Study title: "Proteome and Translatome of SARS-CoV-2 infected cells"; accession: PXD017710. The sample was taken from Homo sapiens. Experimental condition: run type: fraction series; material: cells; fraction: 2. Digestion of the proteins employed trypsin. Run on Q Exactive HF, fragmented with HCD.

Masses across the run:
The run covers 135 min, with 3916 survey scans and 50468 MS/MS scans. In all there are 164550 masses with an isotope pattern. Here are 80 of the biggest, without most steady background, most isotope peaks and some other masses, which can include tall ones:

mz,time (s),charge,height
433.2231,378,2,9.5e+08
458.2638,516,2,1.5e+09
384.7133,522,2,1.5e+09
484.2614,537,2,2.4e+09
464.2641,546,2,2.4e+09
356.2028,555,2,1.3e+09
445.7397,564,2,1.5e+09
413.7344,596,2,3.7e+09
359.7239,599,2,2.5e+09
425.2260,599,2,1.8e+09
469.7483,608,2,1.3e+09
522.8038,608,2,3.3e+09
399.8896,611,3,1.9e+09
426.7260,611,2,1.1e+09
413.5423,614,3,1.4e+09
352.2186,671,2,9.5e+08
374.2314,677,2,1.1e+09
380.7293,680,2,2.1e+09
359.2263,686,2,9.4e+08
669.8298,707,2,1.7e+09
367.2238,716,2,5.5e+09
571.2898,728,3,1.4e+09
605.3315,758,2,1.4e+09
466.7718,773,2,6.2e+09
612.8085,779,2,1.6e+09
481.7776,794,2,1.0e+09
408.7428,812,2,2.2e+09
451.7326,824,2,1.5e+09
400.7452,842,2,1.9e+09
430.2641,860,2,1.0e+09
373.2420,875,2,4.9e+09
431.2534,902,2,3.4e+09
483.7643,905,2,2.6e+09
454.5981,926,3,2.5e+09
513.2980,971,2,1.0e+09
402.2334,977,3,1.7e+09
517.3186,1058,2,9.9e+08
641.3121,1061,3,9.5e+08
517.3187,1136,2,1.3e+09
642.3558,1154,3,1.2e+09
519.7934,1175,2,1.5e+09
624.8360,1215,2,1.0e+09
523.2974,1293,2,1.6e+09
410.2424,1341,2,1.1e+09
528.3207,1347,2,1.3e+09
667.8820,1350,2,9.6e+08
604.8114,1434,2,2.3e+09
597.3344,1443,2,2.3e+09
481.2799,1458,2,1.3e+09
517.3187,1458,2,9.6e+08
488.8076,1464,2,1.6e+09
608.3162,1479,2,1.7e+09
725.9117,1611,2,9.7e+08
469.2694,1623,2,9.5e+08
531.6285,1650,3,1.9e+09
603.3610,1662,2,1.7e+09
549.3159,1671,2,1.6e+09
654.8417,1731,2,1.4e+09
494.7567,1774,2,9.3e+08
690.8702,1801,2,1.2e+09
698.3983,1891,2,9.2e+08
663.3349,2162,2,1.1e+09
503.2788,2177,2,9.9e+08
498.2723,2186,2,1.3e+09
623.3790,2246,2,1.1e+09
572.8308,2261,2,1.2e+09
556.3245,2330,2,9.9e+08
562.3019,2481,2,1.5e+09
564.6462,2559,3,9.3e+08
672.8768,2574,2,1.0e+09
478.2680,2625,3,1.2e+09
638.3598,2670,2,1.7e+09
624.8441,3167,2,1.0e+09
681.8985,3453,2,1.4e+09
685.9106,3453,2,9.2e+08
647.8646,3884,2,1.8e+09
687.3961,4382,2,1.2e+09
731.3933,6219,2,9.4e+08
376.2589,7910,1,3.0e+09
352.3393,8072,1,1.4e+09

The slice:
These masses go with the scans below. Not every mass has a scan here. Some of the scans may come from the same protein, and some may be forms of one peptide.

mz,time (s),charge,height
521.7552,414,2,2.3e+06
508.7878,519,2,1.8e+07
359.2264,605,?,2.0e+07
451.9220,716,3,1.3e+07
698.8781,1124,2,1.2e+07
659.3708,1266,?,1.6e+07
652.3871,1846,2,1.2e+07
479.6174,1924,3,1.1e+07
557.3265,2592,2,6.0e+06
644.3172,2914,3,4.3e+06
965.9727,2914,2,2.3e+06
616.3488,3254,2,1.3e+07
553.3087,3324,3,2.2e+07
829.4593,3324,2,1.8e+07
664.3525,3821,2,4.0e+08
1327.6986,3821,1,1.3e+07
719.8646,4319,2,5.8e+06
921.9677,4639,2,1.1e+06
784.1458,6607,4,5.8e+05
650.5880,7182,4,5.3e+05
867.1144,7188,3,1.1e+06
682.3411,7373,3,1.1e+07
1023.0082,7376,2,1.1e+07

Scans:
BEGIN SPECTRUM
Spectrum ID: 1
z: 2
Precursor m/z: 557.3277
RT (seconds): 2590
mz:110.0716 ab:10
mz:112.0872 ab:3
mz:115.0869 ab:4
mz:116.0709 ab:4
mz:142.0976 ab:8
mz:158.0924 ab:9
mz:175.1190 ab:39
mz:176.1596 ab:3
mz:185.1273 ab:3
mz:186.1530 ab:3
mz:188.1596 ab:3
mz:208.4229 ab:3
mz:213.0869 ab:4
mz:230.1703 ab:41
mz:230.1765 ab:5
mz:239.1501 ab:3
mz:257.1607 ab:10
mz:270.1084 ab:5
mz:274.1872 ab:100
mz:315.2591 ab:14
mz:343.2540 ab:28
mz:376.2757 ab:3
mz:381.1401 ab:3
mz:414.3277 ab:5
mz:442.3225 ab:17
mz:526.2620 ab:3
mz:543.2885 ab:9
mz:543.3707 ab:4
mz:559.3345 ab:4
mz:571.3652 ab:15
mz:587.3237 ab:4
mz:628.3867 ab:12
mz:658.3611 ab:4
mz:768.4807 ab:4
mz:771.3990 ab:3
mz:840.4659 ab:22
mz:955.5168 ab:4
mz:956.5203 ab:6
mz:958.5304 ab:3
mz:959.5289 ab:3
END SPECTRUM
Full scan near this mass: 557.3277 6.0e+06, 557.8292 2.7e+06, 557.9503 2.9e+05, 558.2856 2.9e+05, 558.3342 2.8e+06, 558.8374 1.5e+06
Shortlist:
1) (+229.16)-LVEGPDVR - almost certain, 99%
Protein: Malonyl-CoA decarboxylase, mitochondrial (MLYCD, O95822)
Interpreted peaks: 175.1190: y1 | 274.1872: y2 | 543.2885: y5 | 771.3990: y7 | 343.2540: b1 | 442.3225: b2 | 571.3652: b3 | 628.3867: b4 | 840.4659: b6 | 158.0924: y1-17 | 257.1607: y2-17 | 526.2620: y5-17 | 315.2591: a1 | 414.3277: a2 | 543.3707: a3 | 213.0869: internal-PD | 270.1084: internal-GPD | 112.0872: imm(R-17) | 230.1703: whole tag

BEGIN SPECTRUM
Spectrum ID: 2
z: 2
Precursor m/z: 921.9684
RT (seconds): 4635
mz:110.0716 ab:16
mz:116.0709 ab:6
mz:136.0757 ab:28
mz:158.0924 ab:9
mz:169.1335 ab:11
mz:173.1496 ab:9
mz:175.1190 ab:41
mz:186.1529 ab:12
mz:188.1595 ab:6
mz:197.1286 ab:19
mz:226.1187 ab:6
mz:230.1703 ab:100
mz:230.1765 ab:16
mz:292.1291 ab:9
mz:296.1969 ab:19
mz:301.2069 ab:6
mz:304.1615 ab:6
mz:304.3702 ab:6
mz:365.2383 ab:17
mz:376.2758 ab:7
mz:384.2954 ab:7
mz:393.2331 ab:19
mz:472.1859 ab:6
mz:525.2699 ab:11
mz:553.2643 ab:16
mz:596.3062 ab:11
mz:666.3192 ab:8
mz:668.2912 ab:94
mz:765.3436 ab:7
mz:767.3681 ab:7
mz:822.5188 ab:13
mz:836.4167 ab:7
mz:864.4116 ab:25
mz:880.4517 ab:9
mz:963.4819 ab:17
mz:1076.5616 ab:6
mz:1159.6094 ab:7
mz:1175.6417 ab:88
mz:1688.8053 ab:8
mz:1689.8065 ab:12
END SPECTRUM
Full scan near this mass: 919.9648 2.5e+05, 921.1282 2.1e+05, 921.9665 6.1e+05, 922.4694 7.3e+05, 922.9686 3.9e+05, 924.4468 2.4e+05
Shortlist:
1) (+229.16)-YC(+57.02)DPVVLTYQAER - almost certain, 99%
Protein: CCR4-NOT transcription complex subunit 1 (CNOT1, A5YKK6)
Interpreted peaks: 175.1190: y1 | 304.1615: y2 | 666.3192: y5 | 767.3681: y6 | 880.4517: y7 | 1175.6417: y10 | 393.2331: b1 | 553.2643: b2 | 668.2912: b3 | 765.3436: b4 | 864.4116: b5 | 963.4819: b6 | 1076.5616: b7 | 158.0924: y1-17 | 1159.6094: b8-18 | 365.2383: a1 | 525.2699: a2 | 836.4167: a5 | 169.1335: internal-PV-28 | 197.1286: internal-PV | 292.1291: internal-YQ | 296.1969: internal-PVV | 472.1859: internal-C(+57.02)DPV | 136.0757: imm(Y) | 230.1703: whole tag

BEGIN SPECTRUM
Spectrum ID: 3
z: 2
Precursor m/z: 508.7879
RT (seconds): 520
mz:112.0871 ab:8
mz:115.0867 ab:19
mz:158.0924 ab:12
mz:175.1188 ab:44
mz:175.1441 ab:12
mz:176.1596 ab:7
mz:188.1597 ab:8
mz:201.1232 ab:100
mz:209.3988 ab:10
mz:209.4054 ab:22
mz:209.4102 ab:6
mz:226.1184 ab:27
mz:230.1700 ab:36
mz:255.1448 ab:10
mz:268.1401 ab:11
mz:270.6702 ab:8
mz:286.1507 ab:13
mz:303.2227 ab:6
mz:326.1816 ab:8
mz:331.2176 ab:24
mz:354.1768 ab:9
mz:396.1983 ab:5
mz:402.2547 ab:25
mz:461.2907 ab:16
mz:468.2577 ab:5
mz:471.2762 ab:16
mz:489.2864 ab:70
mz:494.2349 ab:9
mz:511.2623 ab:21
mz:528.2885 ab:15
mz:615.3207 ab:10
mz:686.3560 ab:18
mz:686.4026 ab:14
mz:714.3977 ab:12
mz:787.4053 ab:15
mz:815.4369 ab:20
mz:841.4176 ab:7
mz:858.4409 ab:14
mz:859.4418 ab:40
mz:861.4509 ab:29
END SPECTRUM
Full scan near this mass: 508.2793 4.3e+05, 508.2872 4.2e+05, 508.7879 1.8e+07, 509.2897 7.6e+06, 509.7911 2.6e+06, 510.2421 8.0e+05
Shortlist:
1) (+229.16)-TASPQQR - almost certain, 98%
Protein: CCR4-NOT transcription complex subunit 1 (CNOT1, A5YKK6)
Interpreted peaks: 175.1188: y1 | 528.2885: y4 | 615.3207: y5 | 686.3560: y6 | 331.2176: b1 | 402.2547: b2 | 489.2864: b3 | 714.3977: b5 | 158.0924: y1-17 | 286.1507: y2-17 | 511.2623: y4-17 | 471.2762: b3-18 | 303.2227: a1 | 461.2907: a3 | 686.4026: a5 | 354.1768: internal-PQQ | 112.0871: imm(R-17) | 230.1700: whole tag

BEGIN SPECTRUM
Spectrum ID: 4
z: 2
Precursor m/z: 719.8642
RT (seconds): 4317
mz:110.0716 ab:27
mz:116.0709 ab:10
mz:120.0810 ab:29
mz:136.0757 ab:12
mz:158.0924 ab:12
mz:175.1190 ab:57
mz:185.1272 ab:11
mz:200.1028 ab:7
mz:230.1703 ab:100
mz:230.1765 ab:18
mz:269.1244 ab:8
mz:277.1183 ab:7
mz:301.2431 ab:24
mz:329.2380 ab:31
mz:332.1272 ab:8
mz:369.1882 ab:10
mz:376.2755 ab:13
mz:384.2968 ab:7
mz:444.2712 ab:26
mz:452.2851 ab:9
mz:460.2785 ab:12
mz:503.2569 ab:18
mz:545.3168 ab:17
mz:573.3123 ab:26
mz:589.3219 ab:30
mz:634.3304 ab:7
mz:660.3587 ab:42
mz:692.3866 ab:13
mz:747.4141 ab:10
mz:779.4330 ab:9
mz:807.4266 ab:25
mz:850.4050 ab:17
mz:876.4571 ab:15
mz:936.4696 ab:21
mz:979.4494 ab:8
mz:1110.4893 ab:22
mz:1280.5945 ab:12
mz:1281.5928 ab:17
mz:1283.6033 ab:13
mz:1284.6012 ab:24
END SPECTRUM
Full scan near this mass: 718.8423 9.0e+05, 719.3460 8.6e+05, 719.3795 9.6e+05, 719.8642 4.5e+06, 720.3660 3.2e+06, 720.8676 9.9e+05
Shortlist:
1) (+229.16)-VMEAFEQAER - almost certain, 99%
Protein: 2-oxoisovalerate dehydrogenase subunit alpha, mitochondrial (BCKDHA, P12694)
Interpreted peaks: 175.1190: y1 | 503.2569: y4 | 850.4050: y7 | 979.4494: y8 | 1110.4893: y9 | 329.2380: b1 | 460.2785: b2 | 589.3219: b3 | 660.3587: b4 | 807.4266: b5 | 936.4696: b6 | 158.0924: y1-17 | 301.2431: a1 | 779.4330: a5 | 200.1028: internal-QA | 277.1183: internal-FE | 332.1272: internal-MEA | 120.0810: imm(F) | 230.1703: whole tag

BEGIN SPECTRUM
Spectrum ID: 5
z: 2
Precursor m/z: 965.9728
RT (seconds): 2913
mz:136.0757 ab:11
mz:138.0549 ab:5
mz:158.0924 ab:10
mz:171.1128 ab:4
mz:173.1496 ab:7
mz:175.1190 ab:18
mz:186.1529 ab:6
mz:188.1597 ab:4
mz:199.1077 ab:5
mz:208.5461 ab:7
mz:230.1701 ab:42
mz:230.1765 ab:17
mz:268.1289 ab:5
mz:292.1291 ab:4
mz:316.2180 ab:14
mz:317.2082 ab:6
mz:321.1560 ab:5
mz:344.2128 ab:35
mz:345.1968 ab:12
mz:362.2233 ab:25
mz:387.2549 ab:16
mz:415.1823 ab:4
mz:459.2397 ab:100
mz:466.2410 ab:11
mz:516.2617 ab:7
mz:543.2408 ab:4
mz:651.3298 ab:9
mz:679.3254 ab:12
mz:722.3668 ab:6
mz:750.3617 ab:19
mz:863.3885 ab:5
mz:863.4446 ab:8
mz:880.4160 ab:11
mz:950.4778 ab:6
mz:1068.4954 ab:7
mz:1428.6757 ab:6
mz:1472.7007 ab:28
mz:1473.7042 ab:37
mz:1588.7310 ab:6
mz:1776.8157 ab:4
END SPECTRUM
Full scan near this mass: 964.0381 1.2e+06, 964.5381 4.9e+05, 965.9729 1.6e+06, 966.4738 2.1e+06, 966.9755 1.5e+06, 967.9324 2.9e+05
Shortlist:
1) (+229.16)-NN(+0.98)GYAISTPTSEQYR - highly likely, 95%
Protein: 2-oxoisovalerate dehydrogenase subunit alpha, mitochondrial (BCKDHA, P12694)
Interpreted peaks: 175.1190: y1 | 466.2410: y3 | 880.4160: y7 | 1068.4954: y9 | 1472.7007: y13 | 344.2128: b1 | 459.2397: b2 | 516.2617: b3 | 679.3254: b4 | 750.3617: b5 | 863.4446: b6 | 950.4778: b7 | 158.0924: y1-17 | 321.1560: y2-17 | 863.3885: y7-17 | 316.2180: a1 | 651.3298: a4 | 722.3668: a5 | 171.1128: internal-TP-28 | 199.1077: internal-TP | 292.1291: internal-QY | 415.1823: internal-PTSE | 543.2408: internal-PTSEQ | 136.0757: imm(Y) | 230.1701: whole tag | 1473.7042: y13 isotope

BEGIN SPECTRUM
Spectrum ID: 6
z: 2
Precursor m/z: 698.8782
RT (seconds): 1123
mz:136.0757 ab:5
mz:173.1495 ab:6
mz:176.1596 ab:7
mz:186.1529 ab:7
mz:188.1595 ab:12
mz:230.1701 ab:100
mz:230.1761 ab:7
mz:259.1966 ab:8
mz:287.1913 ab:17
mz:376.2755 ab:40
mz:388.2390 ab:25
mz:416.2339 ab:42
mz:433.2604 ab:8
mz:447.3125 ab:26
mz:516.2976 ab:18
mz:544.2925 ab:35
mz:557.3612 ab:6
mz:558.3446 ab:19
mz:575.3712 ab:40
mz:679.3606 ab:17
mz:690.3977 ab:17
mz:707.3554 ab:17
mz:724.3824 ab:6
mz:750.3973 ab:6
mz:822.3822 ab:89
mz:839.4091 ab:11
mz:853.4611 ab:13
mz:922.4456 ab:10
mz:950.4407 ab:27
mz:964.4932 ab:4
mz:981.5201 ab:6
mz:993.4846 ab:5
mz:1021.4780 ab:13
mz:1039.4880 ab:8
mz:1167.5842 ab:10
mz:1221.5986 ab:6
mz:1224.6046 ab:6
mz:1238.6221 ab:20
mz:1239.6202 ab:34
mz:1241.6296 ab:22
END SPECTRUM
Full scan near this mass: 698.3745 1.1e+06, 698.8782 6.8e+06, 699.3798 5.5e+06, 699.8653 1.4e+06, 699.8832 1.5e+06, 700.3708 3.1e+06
Shortlist:
1) (+229.16)-GEQYDQAK(+229.16) - almost certain, 99%
Protein: CCR4-NOT transcription complex subunit 1 (CNOT1, A5YKK6)
Interpreted peaks: 376.2755: y1 | 447.3125: y2 | 575.3712: y3 | 690.3977: y4 | 853.4611: y5 | 981.5201: y6 | 287.1913: b1 | 416.2339: b2 | 544.2925: b3 | 707.3554: b4 | 822.3822: b5 | 950.4407: b6 | 1021.4780: b7 | 557.3612: y3-18 | 558.3446: y3-17 | 964.4932: y6-17 | 259.1966: a1 | 388.2390: a2 | 516.2976: a3 | 679.3606: a4 | 922.4456: a6 | 993.4846: a7 | 136.0757: imm(Y) | 230.1701: whole tag

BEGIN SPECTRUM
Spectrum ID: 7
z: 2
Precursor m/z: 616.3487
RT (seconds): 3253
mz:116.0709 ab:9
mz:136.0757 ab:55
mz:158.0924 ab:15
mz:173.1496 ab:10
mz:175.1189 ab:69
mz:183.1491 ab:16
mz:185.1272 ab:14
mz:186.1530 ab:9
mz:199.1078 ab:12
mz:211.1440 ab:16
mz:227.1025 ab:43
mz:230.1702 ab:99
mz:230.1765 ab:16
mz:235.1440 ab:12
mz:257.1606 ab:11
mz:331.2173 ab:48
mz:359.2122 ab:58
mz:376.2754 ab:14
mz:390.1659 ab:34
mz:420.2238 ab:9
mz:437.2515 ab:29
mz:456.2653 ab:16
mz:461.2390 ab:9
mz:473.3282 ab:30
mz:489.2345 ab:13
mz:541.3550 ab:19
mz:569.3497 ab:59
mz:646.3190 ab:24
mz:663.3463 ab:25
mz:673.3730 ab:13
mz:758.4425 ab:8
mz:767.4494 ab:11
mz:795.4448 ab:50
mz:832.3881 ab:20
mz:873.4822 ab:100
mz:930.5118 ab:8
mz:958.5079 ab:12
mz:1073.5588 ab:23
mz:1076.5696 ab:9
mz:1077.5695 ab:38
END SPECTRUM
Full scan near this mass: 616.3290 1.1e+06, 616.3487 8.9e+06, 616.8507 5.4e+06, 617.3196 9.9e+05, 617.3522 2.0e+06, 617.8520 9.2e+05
Shortlist:
1) (+229.16)-EPLPEYVR - almost certain, 99%
Protein: RNA-binding protein NOB1 (NOB1, Q9ULX3)
Interpreted peaks: 175.1189: y1 | 437.2515: y3 | 663.3463: y5 | 873.4822: y7 | 359.2122: b1 | 456.2653: b2 | 569.3497: b3 | 795.4448: b5 | 958.5079: b6 | 158.0924: y1-17 | 257.1606: y2-17 | 420.2238: y3-17 | 646.3190: y5-17 | 331.2173: a1 | 541.3550: a3 | 767.4494: a5 | 930.5118: a6 | 183.1491: internal-PL-28 | 199.1078: internal-PE-28 | 211.1440: internal-PL | 227.1025: internal-PE | 390.1659: internal-PEY | 489.2345: internal-PEYV | 136.0757: imm(Y) | 230.1702: whole tag

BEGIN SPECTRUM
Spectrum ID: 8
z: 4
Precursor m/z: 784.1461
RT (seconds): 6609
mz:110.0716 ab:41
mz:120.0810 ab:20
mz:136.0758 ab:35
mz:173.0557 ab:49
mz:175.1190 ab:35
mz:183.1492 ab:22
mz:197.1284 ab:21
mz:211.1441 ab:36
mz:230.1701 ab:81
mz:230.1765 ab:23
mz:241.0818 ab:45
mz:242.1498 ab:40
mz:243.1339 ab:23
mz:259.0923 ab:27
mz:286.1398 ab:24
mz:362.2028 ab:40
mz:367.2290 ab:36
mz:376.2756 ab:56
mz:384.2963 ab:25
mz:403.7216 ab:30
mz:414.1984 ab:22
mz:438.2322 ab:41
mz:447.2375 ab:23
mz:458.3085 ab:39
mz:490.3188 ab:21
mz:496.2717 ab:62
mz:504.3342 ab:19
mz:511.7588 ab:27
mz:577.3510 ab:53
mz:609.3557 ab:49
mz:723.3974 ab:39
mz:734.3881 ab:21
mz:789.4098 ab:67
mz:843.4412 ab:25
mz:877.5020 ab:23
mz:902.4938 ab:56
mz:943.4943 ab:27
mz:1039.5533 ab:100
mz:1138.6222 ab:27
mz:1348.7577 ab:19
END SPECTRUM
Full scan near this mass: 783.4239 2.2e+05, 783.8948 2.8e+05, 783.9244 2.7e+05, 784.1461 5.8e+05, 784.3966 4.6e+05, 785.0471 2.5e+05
Shortlist:
1) (+229.16)-HELNTSEIEEEEDPLVHLSEDVIAR as its M+1 isotope - highly likely, 90%
Protein: E3 ubiquitin-protein ligase UBR2 (UBR2, Q8IWV8)
Interpreted peaks: 175.1190: y1 | 458.3085: y4 | 789.4098: y7 | 902.4938: y8 | 1039.5533: y9 | 1138.6222: y10 | 1348.7577: y12 | 367.2290: b1 | 496.2717: b2 | 609.3557: b3 | 723.3974: b4 | 362.2028: b4^2 | 403.7216: b5-18^2 | 447.2375: b6-18^2 | 511.7588: b7-18^2 | 183.1492: internal-PL-28 | 211.1441: internal-PL | 241.0818: internal-EE-18 | 243.1339: internal-EL | 259.0923: internal-EE | 110.0716: imm(H) | 230.1701: whole tag

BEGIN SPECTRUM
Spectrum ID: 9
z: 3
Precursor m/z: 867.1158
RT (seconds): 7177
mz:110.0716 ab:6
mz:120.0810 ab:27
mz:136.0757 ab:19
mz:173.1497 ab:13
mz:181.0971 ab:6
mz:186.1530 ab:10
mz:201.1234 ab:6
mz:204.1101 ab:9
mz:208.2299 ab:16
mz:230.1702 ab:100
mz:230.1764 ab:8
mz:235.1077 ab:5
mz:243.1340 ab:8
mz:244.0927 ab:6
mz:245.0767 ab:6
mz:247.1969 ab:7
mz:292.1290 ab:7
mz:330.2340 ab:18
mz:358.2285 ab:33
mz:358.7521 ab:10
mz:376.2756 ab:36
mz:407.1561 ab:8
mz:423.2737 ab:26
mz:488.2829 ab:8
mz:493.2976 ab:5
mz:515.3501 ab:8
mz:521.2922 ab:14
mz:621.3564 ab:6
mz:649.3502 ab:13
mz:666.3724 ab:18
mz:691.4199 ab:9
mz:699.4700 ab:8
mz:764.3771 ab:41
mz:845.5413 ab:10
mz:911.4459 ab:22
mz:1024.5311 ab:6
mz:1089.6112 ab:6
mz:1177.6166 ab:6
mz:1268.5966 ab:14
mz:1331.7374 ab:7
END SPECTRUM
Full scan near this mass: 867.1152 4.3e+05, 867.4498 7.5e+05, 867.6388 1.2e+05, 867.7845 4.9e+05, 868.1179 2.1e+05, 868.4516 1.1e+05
Shortlist:
1) (+229.16)-QYQDFLEDLEEDEAIRK(+229.16) - almost certain, 99%
Protein: 60S ribosomal export protein NMD3 (NMD3, Q96D46)
Interpreted peaks: 376.2756: y1 | 358.7521: y4^2 | 845.5413: y5 | 423.2737: y5^2 | 1089.6112: y7 | 1331.7374: y9 | 666.3724: y9^2 | 358.2285: b1 | 521.2922: b2 | 649.3502: b3 | 764.3771: b4 | 911.4459: b5 | 1024.5311: b6 | 1268.5966: b8 | 515.3501: y2-17 | 699.4700: y4-17 | 330.2340: a1 | 493.2976: a2 | 621.3564: a3 | 243.1340: internal-LE | 244.0927: internal-QD | 245.0767: internal-ED | 292.1290: internal-YQ | 407.1561: internal-YQD | 120.0810: imm(F) | 136.0757: imm(Y) | 230.1702: whole tag

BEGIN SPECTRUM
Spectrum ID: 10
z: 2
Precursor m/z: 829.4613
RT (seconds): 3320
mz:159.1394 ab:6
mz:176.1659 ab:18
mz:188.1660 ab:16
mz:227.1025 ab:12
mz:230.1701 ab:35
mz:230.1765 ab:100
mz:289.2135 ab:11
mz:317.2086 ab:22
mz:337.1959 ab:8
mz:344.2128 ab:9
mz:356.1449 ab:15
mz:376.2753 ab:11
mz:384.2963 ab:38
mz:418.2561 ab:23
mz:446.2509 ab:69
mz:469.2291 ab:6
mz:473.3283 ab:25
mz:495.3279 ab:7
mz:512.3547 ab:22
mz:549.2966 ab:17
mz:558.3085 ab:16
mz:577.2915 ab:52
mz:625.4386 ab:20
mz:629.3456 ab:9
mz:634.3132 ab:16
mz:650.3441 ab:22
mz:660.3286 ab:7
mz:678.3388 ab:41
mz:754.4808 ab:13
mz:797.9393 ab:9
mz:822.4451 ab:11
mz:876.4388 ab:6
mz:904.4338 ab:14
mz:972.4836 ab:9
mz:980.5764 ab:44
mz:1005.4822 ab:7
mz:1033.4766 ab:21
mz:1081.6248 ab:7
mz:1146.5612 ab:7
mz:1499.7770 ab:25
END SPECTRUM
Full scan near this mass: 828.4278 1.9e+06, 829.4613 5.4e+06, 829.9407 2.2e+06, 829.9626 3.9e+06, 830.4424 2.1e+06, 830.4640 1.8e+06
Shortlist:
1) (+229.16)-NVDAIDDAAAPK(+229.16) - highly likely, 90%
Protein: PDZ domain-containing protein 8 (PDZD8, Q8NEN9)
Interpreted peaks: 376.2753: y1 | 473.3283: y2 | 344.2128: b1 | 558.3085: b3 | 629.3456: b4 | 972.4836: b7 | 230.1701: whole tag

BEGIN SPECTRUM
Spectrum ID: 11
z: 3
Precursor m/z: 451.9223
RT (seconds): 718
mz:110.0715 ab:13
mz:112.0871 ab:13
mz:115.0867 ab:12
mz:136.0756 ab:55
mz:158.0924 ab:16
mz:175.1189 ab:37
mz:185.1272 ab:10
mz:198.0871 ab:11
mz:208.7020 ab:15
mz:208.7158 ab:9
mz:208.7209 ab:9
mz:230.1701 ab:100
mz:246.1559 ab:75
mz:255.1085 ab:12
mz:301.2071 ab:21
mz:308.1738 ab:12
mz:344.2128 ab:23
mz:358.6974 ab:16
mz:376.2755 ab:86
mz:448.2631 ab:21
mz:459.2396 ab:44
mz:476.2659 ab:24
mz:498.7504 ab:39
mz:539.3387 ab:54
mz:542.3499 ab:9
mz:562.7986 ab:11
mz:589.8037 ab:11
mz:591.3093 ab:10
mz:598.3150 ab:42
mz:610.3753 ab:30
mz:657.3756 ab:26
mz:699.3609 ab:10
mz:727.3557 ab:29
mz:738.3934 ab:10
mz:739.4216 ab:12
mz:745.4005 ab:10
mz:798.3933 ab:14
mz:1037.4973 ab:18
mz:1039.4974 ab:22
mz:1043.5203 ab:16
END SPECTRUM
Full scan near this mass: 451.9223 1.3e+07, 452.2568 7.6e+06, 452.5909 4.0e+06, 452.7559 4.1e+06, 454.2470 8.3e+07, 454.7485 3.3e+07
Shortlist:
1) (+229.16)-NDREAYK(+229.16) - almost certain, 99%
Protein: Metastasis-associated in colon cancer protein 1 (MACC1, Q6ZN28)
Interpreted peaks: 376.2755: y1 | 539.3387: y2 | 610.3753: y3 | 739.4216: y4 | 448.2631: y5^2 | 344.2128: b1 | 459.2396: b2 | 308.1738: b3^2 | 598.3150: b3-17 | 727.3557: b4-17 | 798.3933: b5-17 | 112.0871: imm(R-17) | 136.0756: imm(Y) | 230.1701: whole tag

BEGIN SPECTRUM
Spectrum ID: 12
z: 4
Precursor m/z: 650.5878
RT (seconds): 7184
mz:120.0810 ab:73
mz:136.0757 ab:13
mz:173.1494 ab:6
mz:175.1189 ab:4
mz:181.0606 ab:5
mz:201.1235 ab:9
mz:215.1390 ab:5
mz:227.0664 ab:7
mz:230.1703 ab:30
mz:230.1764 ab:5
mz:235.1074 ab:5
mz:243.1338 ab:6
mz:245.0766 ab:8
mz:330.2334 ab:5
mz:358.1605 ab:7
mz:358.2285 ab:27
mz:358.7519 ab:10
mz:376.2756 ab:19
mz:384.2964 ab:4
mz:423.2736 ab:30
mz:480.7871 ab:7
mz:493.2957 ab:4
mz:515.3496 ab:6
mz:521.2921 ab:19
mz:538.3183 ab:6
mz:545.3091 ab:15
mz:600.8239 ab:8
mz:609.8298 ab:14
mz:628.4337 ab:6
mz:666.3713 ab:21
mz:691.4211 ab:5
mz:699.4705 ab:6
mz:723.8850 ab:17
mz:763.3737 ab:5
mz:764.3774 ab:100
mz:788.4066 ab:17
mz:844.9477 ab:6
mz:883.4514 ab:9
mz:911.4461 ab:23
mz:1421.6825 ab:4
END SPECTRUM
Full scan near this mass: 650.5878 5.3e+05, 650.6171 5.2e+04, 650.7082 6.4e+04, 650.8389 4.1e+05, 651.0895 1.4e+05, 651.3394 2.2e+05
The same neutral mass as scan 9, at another charge and at about the same time. Recurring here: that scan's b1, b2, b4, b5, y1, y4^2, y5^2 and y9^2.
Shortlist:
1) (+229.16)-QYQDFLEDLEEDEAIRK(+229.16) - almost certain, 99%
Protein: 60S ribosomal export protein NMD3 (NMD3, Q96D46)
Interpreted peaks: 376.2756: y1 | 358.7519: y4^2 | 423.2736: y5^2 | 480.7871: y6^2 | 545.3091: y7^2 | 609.8298: y8^2 | 666.3713: y9^2 | 723.8850: y10^2 | 788.4066: y11^2 | 844.9477: y12^2 | 358.2285: b1 | 521.2921: b2 | 764.3774: b4 | 911.4461: b5 | 515.3496: y2-17 | 628.4337: y3-17 | 699.4705: y4-17 | 600.8239: y8-18^2 | 330.2334: a1 | 493.2957: a2 | 883.4514: a5 | 215.1390: internal-LE-28 | 227.0664: internal-ED-18 | 243.1338: internal-LE | 245.0766: internal-ED | 358.1605: internal-LED | 120.0810: imm(F) | 136.0757: imm(Y) | 230.1703: whole tag

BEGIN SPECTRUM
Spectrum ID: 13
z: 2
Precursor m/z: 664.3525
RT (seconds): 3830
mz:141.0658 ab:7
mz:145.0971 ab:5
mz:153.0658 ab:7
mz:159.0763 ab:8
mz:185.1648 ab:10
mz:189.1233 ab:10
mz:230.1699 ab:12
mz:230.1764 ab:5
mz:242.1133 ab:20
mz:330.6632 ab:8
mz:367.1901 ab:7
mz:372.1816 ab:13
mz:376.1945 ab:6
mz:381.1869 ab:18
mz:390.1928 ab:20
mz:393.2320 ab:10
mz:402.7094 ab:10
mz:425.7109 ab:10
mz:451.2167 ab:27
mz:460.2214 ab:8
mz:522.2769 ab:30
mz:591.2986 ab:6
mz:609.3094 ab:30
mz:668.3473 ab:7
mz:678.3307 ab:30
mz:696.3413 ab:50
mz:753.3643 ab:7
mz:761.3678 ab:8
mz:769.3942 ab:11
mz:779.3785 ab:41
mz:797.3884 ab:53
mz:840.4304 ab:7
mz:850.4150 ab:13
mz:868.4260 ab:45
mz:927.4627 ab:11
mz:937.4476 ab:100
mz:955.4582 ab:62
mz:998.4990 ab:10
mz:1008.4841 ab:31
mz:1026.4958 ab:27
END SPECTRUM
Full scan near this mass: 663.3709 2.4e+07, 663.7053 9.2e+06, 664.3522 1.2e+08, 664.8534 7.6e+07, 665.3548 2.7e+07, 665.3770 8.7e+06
Shortlist:
1) (+229.16)-YESSTASALVA - almost certain, 99%
Protein: Small ribosomal subunit protein uS15 (RPS13, P62277)
Interpreted peaks: 189.1233: y2 | 393.2320: b1 | 522.2769: b2 | 609.3094: b3 | 696.3413: b4 | 797.3884: b5 | 868.4260: b6 | 955.4582: b7 | 1026.4958: b8 | 591.2986: b3-18 | 678.3307: b4-18 | 779.3785: b5-18 | 850.4150: b6-18 | 937.4476: b7-18 | 1008.4841: b8-18 | 668.3473: a4 | 769.3942: a5 | 840.4304: a6 | 927.4627: a7 | 998.4990: a8 | 141.0658: internal-AS-18 | 159.0763: internal-AS | 230.1699: whole tag

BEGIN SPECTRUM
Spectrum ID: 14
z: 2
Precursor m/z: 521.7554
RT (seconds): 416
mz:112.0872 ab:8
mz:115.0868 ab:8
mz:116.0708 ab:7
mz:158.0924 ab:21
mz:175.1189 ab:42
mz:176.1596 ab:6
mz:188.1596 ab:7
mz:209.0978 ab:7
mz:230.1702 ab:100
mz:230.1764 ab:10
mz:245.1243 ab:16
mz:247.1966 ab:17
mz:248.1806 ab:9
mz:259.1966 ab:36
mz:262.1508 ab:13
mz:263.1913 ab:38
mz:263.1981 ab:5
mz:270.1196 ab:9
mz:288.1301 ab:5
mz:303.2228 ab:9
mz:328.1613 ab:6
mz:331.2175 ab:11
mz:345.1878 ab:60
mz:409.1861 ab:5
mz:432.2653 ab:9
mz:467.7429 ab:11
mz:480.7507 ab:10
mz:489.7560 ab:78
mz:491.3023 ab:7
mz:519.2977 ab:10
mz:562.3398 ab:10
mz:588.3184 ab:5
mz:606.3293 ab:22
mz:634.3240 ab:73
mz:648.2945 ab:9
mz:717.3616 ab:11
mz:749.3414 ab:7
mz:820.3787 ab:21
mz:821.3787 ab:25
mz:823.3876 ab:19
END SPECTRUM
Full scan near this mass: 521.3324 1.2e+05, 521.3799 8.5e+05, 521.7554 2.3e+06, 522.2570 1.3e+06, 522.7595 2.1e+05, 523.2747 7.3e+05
Shortlist:
1) (+229.16)-TTSDM(+15.99)SR - almost certain, 99%
Protein: RNA-binding protein NOB1 (NOB1, Q9ULX3)
Interpreted peaks: 175.1189: y1 | 262.1508: y2 | 409.1861: y3 | 331.2175: b1 | 432.2653: b2 | 519.2977: b3 | 634.3240: b4 | 158.0924: y1-17 | 245.1243: y2-17 | 345.1878: y3-64 | 648.2945: y6-64 | 717.3616: b5-64 | 303.2228: a1 | 491.3023: a3 | 606.3293: a4 | 489.7560: precursor-64^2 | 112.0872: imm(R-17) | 230.1702: whole tag

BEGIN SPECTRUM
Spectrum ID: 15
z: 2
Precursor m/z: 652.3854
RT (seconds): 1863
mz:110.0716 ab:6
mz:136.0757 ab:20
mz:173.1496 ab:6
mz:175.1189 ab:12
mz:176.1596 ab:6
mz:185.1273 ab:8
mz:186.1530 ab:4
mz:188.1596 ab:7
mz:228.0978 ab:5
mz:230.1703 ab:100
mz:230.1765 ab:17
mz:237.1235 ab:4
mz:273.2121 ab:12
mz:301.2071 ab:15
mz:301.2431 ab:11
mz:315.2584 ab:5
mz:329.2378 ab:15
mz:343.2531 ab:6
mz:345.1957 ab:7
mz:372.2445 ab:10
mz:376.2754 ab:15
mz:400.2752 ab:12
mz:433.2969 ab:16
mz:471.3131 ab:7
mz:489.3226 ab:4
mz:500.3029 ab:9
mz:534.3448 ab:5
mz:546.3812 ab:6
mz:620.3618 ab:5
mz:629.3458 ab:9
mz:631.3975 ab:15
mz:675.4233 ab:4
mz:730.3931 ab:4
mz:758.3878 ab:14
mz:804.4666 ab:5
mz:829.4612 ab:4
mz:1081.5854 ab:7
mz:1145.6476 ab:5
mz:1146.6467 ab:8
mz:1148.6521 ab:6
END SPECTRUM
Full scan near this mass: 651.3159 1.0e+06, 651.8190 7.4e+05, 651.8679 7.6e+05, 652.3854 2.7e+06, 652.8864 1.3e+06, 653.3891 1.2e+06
Shortlist:
1) (+229.16)-AAQEELGK(+229.16) - almost certain, 99%
Protein: FK506-binding protein-like (FKBPL, Q9UIM3)
Interpreted peaks: 376.2754: y1 | 433.2969: y2 | 546.3812: y3 | 675.4233: y4 | 804.4666: y5 | 301.2071: b1 | 372.2445: b2 | 500.3029: b3 | 629.3458: b4 | 758.3878: b5 | 273.2121: a1 | 730.3931: a5 | 230.1703: whole tag

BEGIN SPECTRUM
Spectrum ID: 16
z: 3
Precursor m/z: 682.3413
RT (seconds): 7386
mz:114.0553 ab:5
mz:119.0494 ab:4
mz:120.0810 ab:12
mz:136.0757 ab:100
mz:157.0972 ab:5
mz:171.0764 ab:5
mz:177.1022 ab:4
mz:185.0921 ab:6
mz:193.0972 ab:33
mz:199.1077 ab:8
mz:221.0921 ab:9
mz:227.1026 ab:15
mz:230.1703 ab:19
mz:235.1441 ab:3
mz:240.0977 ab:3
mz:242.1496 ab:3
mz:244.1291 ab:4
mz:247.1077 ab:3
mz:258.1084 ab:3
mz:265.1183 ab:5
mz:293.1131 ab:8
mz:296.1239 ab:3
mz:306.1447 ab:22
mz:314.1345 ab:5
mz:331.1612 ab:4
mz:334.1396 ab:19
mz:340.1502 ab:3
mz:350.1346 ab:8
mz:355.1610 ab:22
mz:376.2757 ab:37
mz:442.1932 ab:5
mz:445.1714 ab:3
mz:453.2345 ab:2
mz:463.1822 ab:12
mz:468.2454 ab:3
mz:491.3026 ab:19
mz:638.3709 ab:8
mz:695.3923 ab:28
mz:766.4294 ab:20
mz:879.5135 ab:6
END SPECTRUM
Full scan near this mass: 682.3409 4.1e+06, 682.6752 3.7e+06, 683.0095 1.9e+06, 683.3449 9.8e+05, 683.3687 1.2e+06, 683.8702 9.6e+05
Shortlist:
1) (+42.01)-AGYEYVSPEQLAGFDK(+229.16) - almost certain, 99%
Protein: Ethanolaminephosphotransferase 1 (SELENOI, Q9C0D9)
Interpreted peaks: 376.2757: y1 | 491.3026: y2 | 638.3709: y3 | 695.3923: y4 | 766.4294: y5 | 879.5135: y6 | 114.0553: b1 | 171.0764: b2 | 334.1396: b3 | 463.1822: b4 | 445.1714: b4-18 | 306.1447: a3 | 157.0972: internal-SP-28 | 185.0921: internal-SP | 193.0972: internal-GY-28 | 199.1077: internal-PE-28 | 221.0921: internal-GY | 227.1026: internal-PE | 240.0977: internal-EQ-18 | 242.1496: internal-QL | 258.1084: internal-EQ | 265.1183: internal-YE-28 | 293.1131: internal-YE | 296.1239: internal-SPE-18 | 314.1345: internal-SPE | 350.1346: internal-GYE | 355.1610: internal-PEQ | 442.1932: internal-SPEQ | 468.2454: internal-PEQL | 120.0810: imm(F) | 136.0757: imm(Y) | 230.1703: whole tag

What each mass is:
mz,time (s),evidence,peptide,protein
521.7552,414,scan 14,(+229.16)-TTSDM(+15.99)SR,NOB1
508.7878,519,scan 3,(+229.16)-TASPQQR,CNOT1
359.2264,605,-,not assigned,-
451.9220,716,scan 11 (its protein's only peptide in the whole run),(+229.16)-NDREAYK(+229.16),MACC1 (rests on one peptide)
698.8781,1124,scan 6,(+229.16)-GEQYDQAK(+229.16),CNOT1
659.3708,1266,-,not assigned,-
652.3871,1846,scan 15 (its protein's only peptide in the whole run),(+229.16)-AAQEELGK(+229.16),FKBPL (rests on one peptide)
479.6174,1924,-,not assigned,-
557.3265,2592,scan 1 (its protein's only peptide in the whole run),(+229.16)-LVEGPDVR,MLYCD (rests on one peptide)
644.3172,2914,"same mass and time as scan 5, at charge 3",(+229.16)-NN(+0.98)GYAISTPTSEQYR,BCKDHA
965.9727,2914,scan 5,(+229.16)-NN(+0.98)GYAISTPTSEQYR,BCKDHA
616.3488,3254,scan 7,(+229.16)-EPLPEYVR,NOB1
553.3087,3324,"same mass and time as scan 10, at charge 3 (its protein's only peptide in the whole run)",(+229.16)-NVDAIDDAAAPK(+229.16),PDZD8 (rests on one peptide)
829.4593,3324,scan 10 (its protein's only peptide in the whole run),(+229.16)-NVDAIDDAAAPK(+229.16),PDZD8 (rests on one peptide)
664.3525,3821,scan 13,(+229.16)-YESSTASALVA,RPS13
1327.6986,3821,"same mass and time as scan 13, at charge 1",(+229.16)-YESSTASALVA,RPS13
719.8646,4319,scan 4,(+229.16)-VMEAFEQAER,BCKDHA
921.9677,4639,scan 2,(+229.16)-YC(+57.02)DPVVLTYQAER,CNOT1
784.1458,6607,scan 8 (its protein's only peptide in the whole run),(+229.16)-HELNTSEIEEEEDPLVHLSEDVIAR as its M+1 isotope,UBR2 (rests on one peptide)
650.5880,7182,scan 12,(+229.16)-QYQDFLEDLEEDEAIRK(+229.16),NMD3
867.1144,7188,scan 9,(+229.16)-QYQDFLEDLEEDEAIRK(+229.16),NMD3
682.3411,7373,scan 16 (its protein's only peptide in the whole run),(+42.01)-AGYEYVSPEQLAGFDK(+229.16),SELENOI (rests on one peptide)
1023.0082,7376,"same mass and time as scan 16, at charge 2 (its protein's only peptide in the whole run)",(+42.01)-AGYEYVSPEQLAGFDK(+229.16),SELENOI (rests on one peptide)

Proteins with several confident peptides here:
- Scans 2, 3 and 6: 3 peptides of CCR4-NOT transcription complex subunit 1 (CNOT1, A5YKK6). These scans cover residues 549-556, 1479-1485 and 1540-1552 of its 2376 residues.
- Scans 4 and 5: 2 peptides of 2-oxoisovalerate dehydrogenase subunit alpha, mitochondrial (BCKDHA, P12694). These scans cover residues 266-280 and 390-399 of its 445 residues.
- Scans 7 and 14: 2 peptides of RNA-binding protein NOB1 (NOB1, Q9ULX3). These scans cover residues 57-64 and 276-282 of its 412 residues.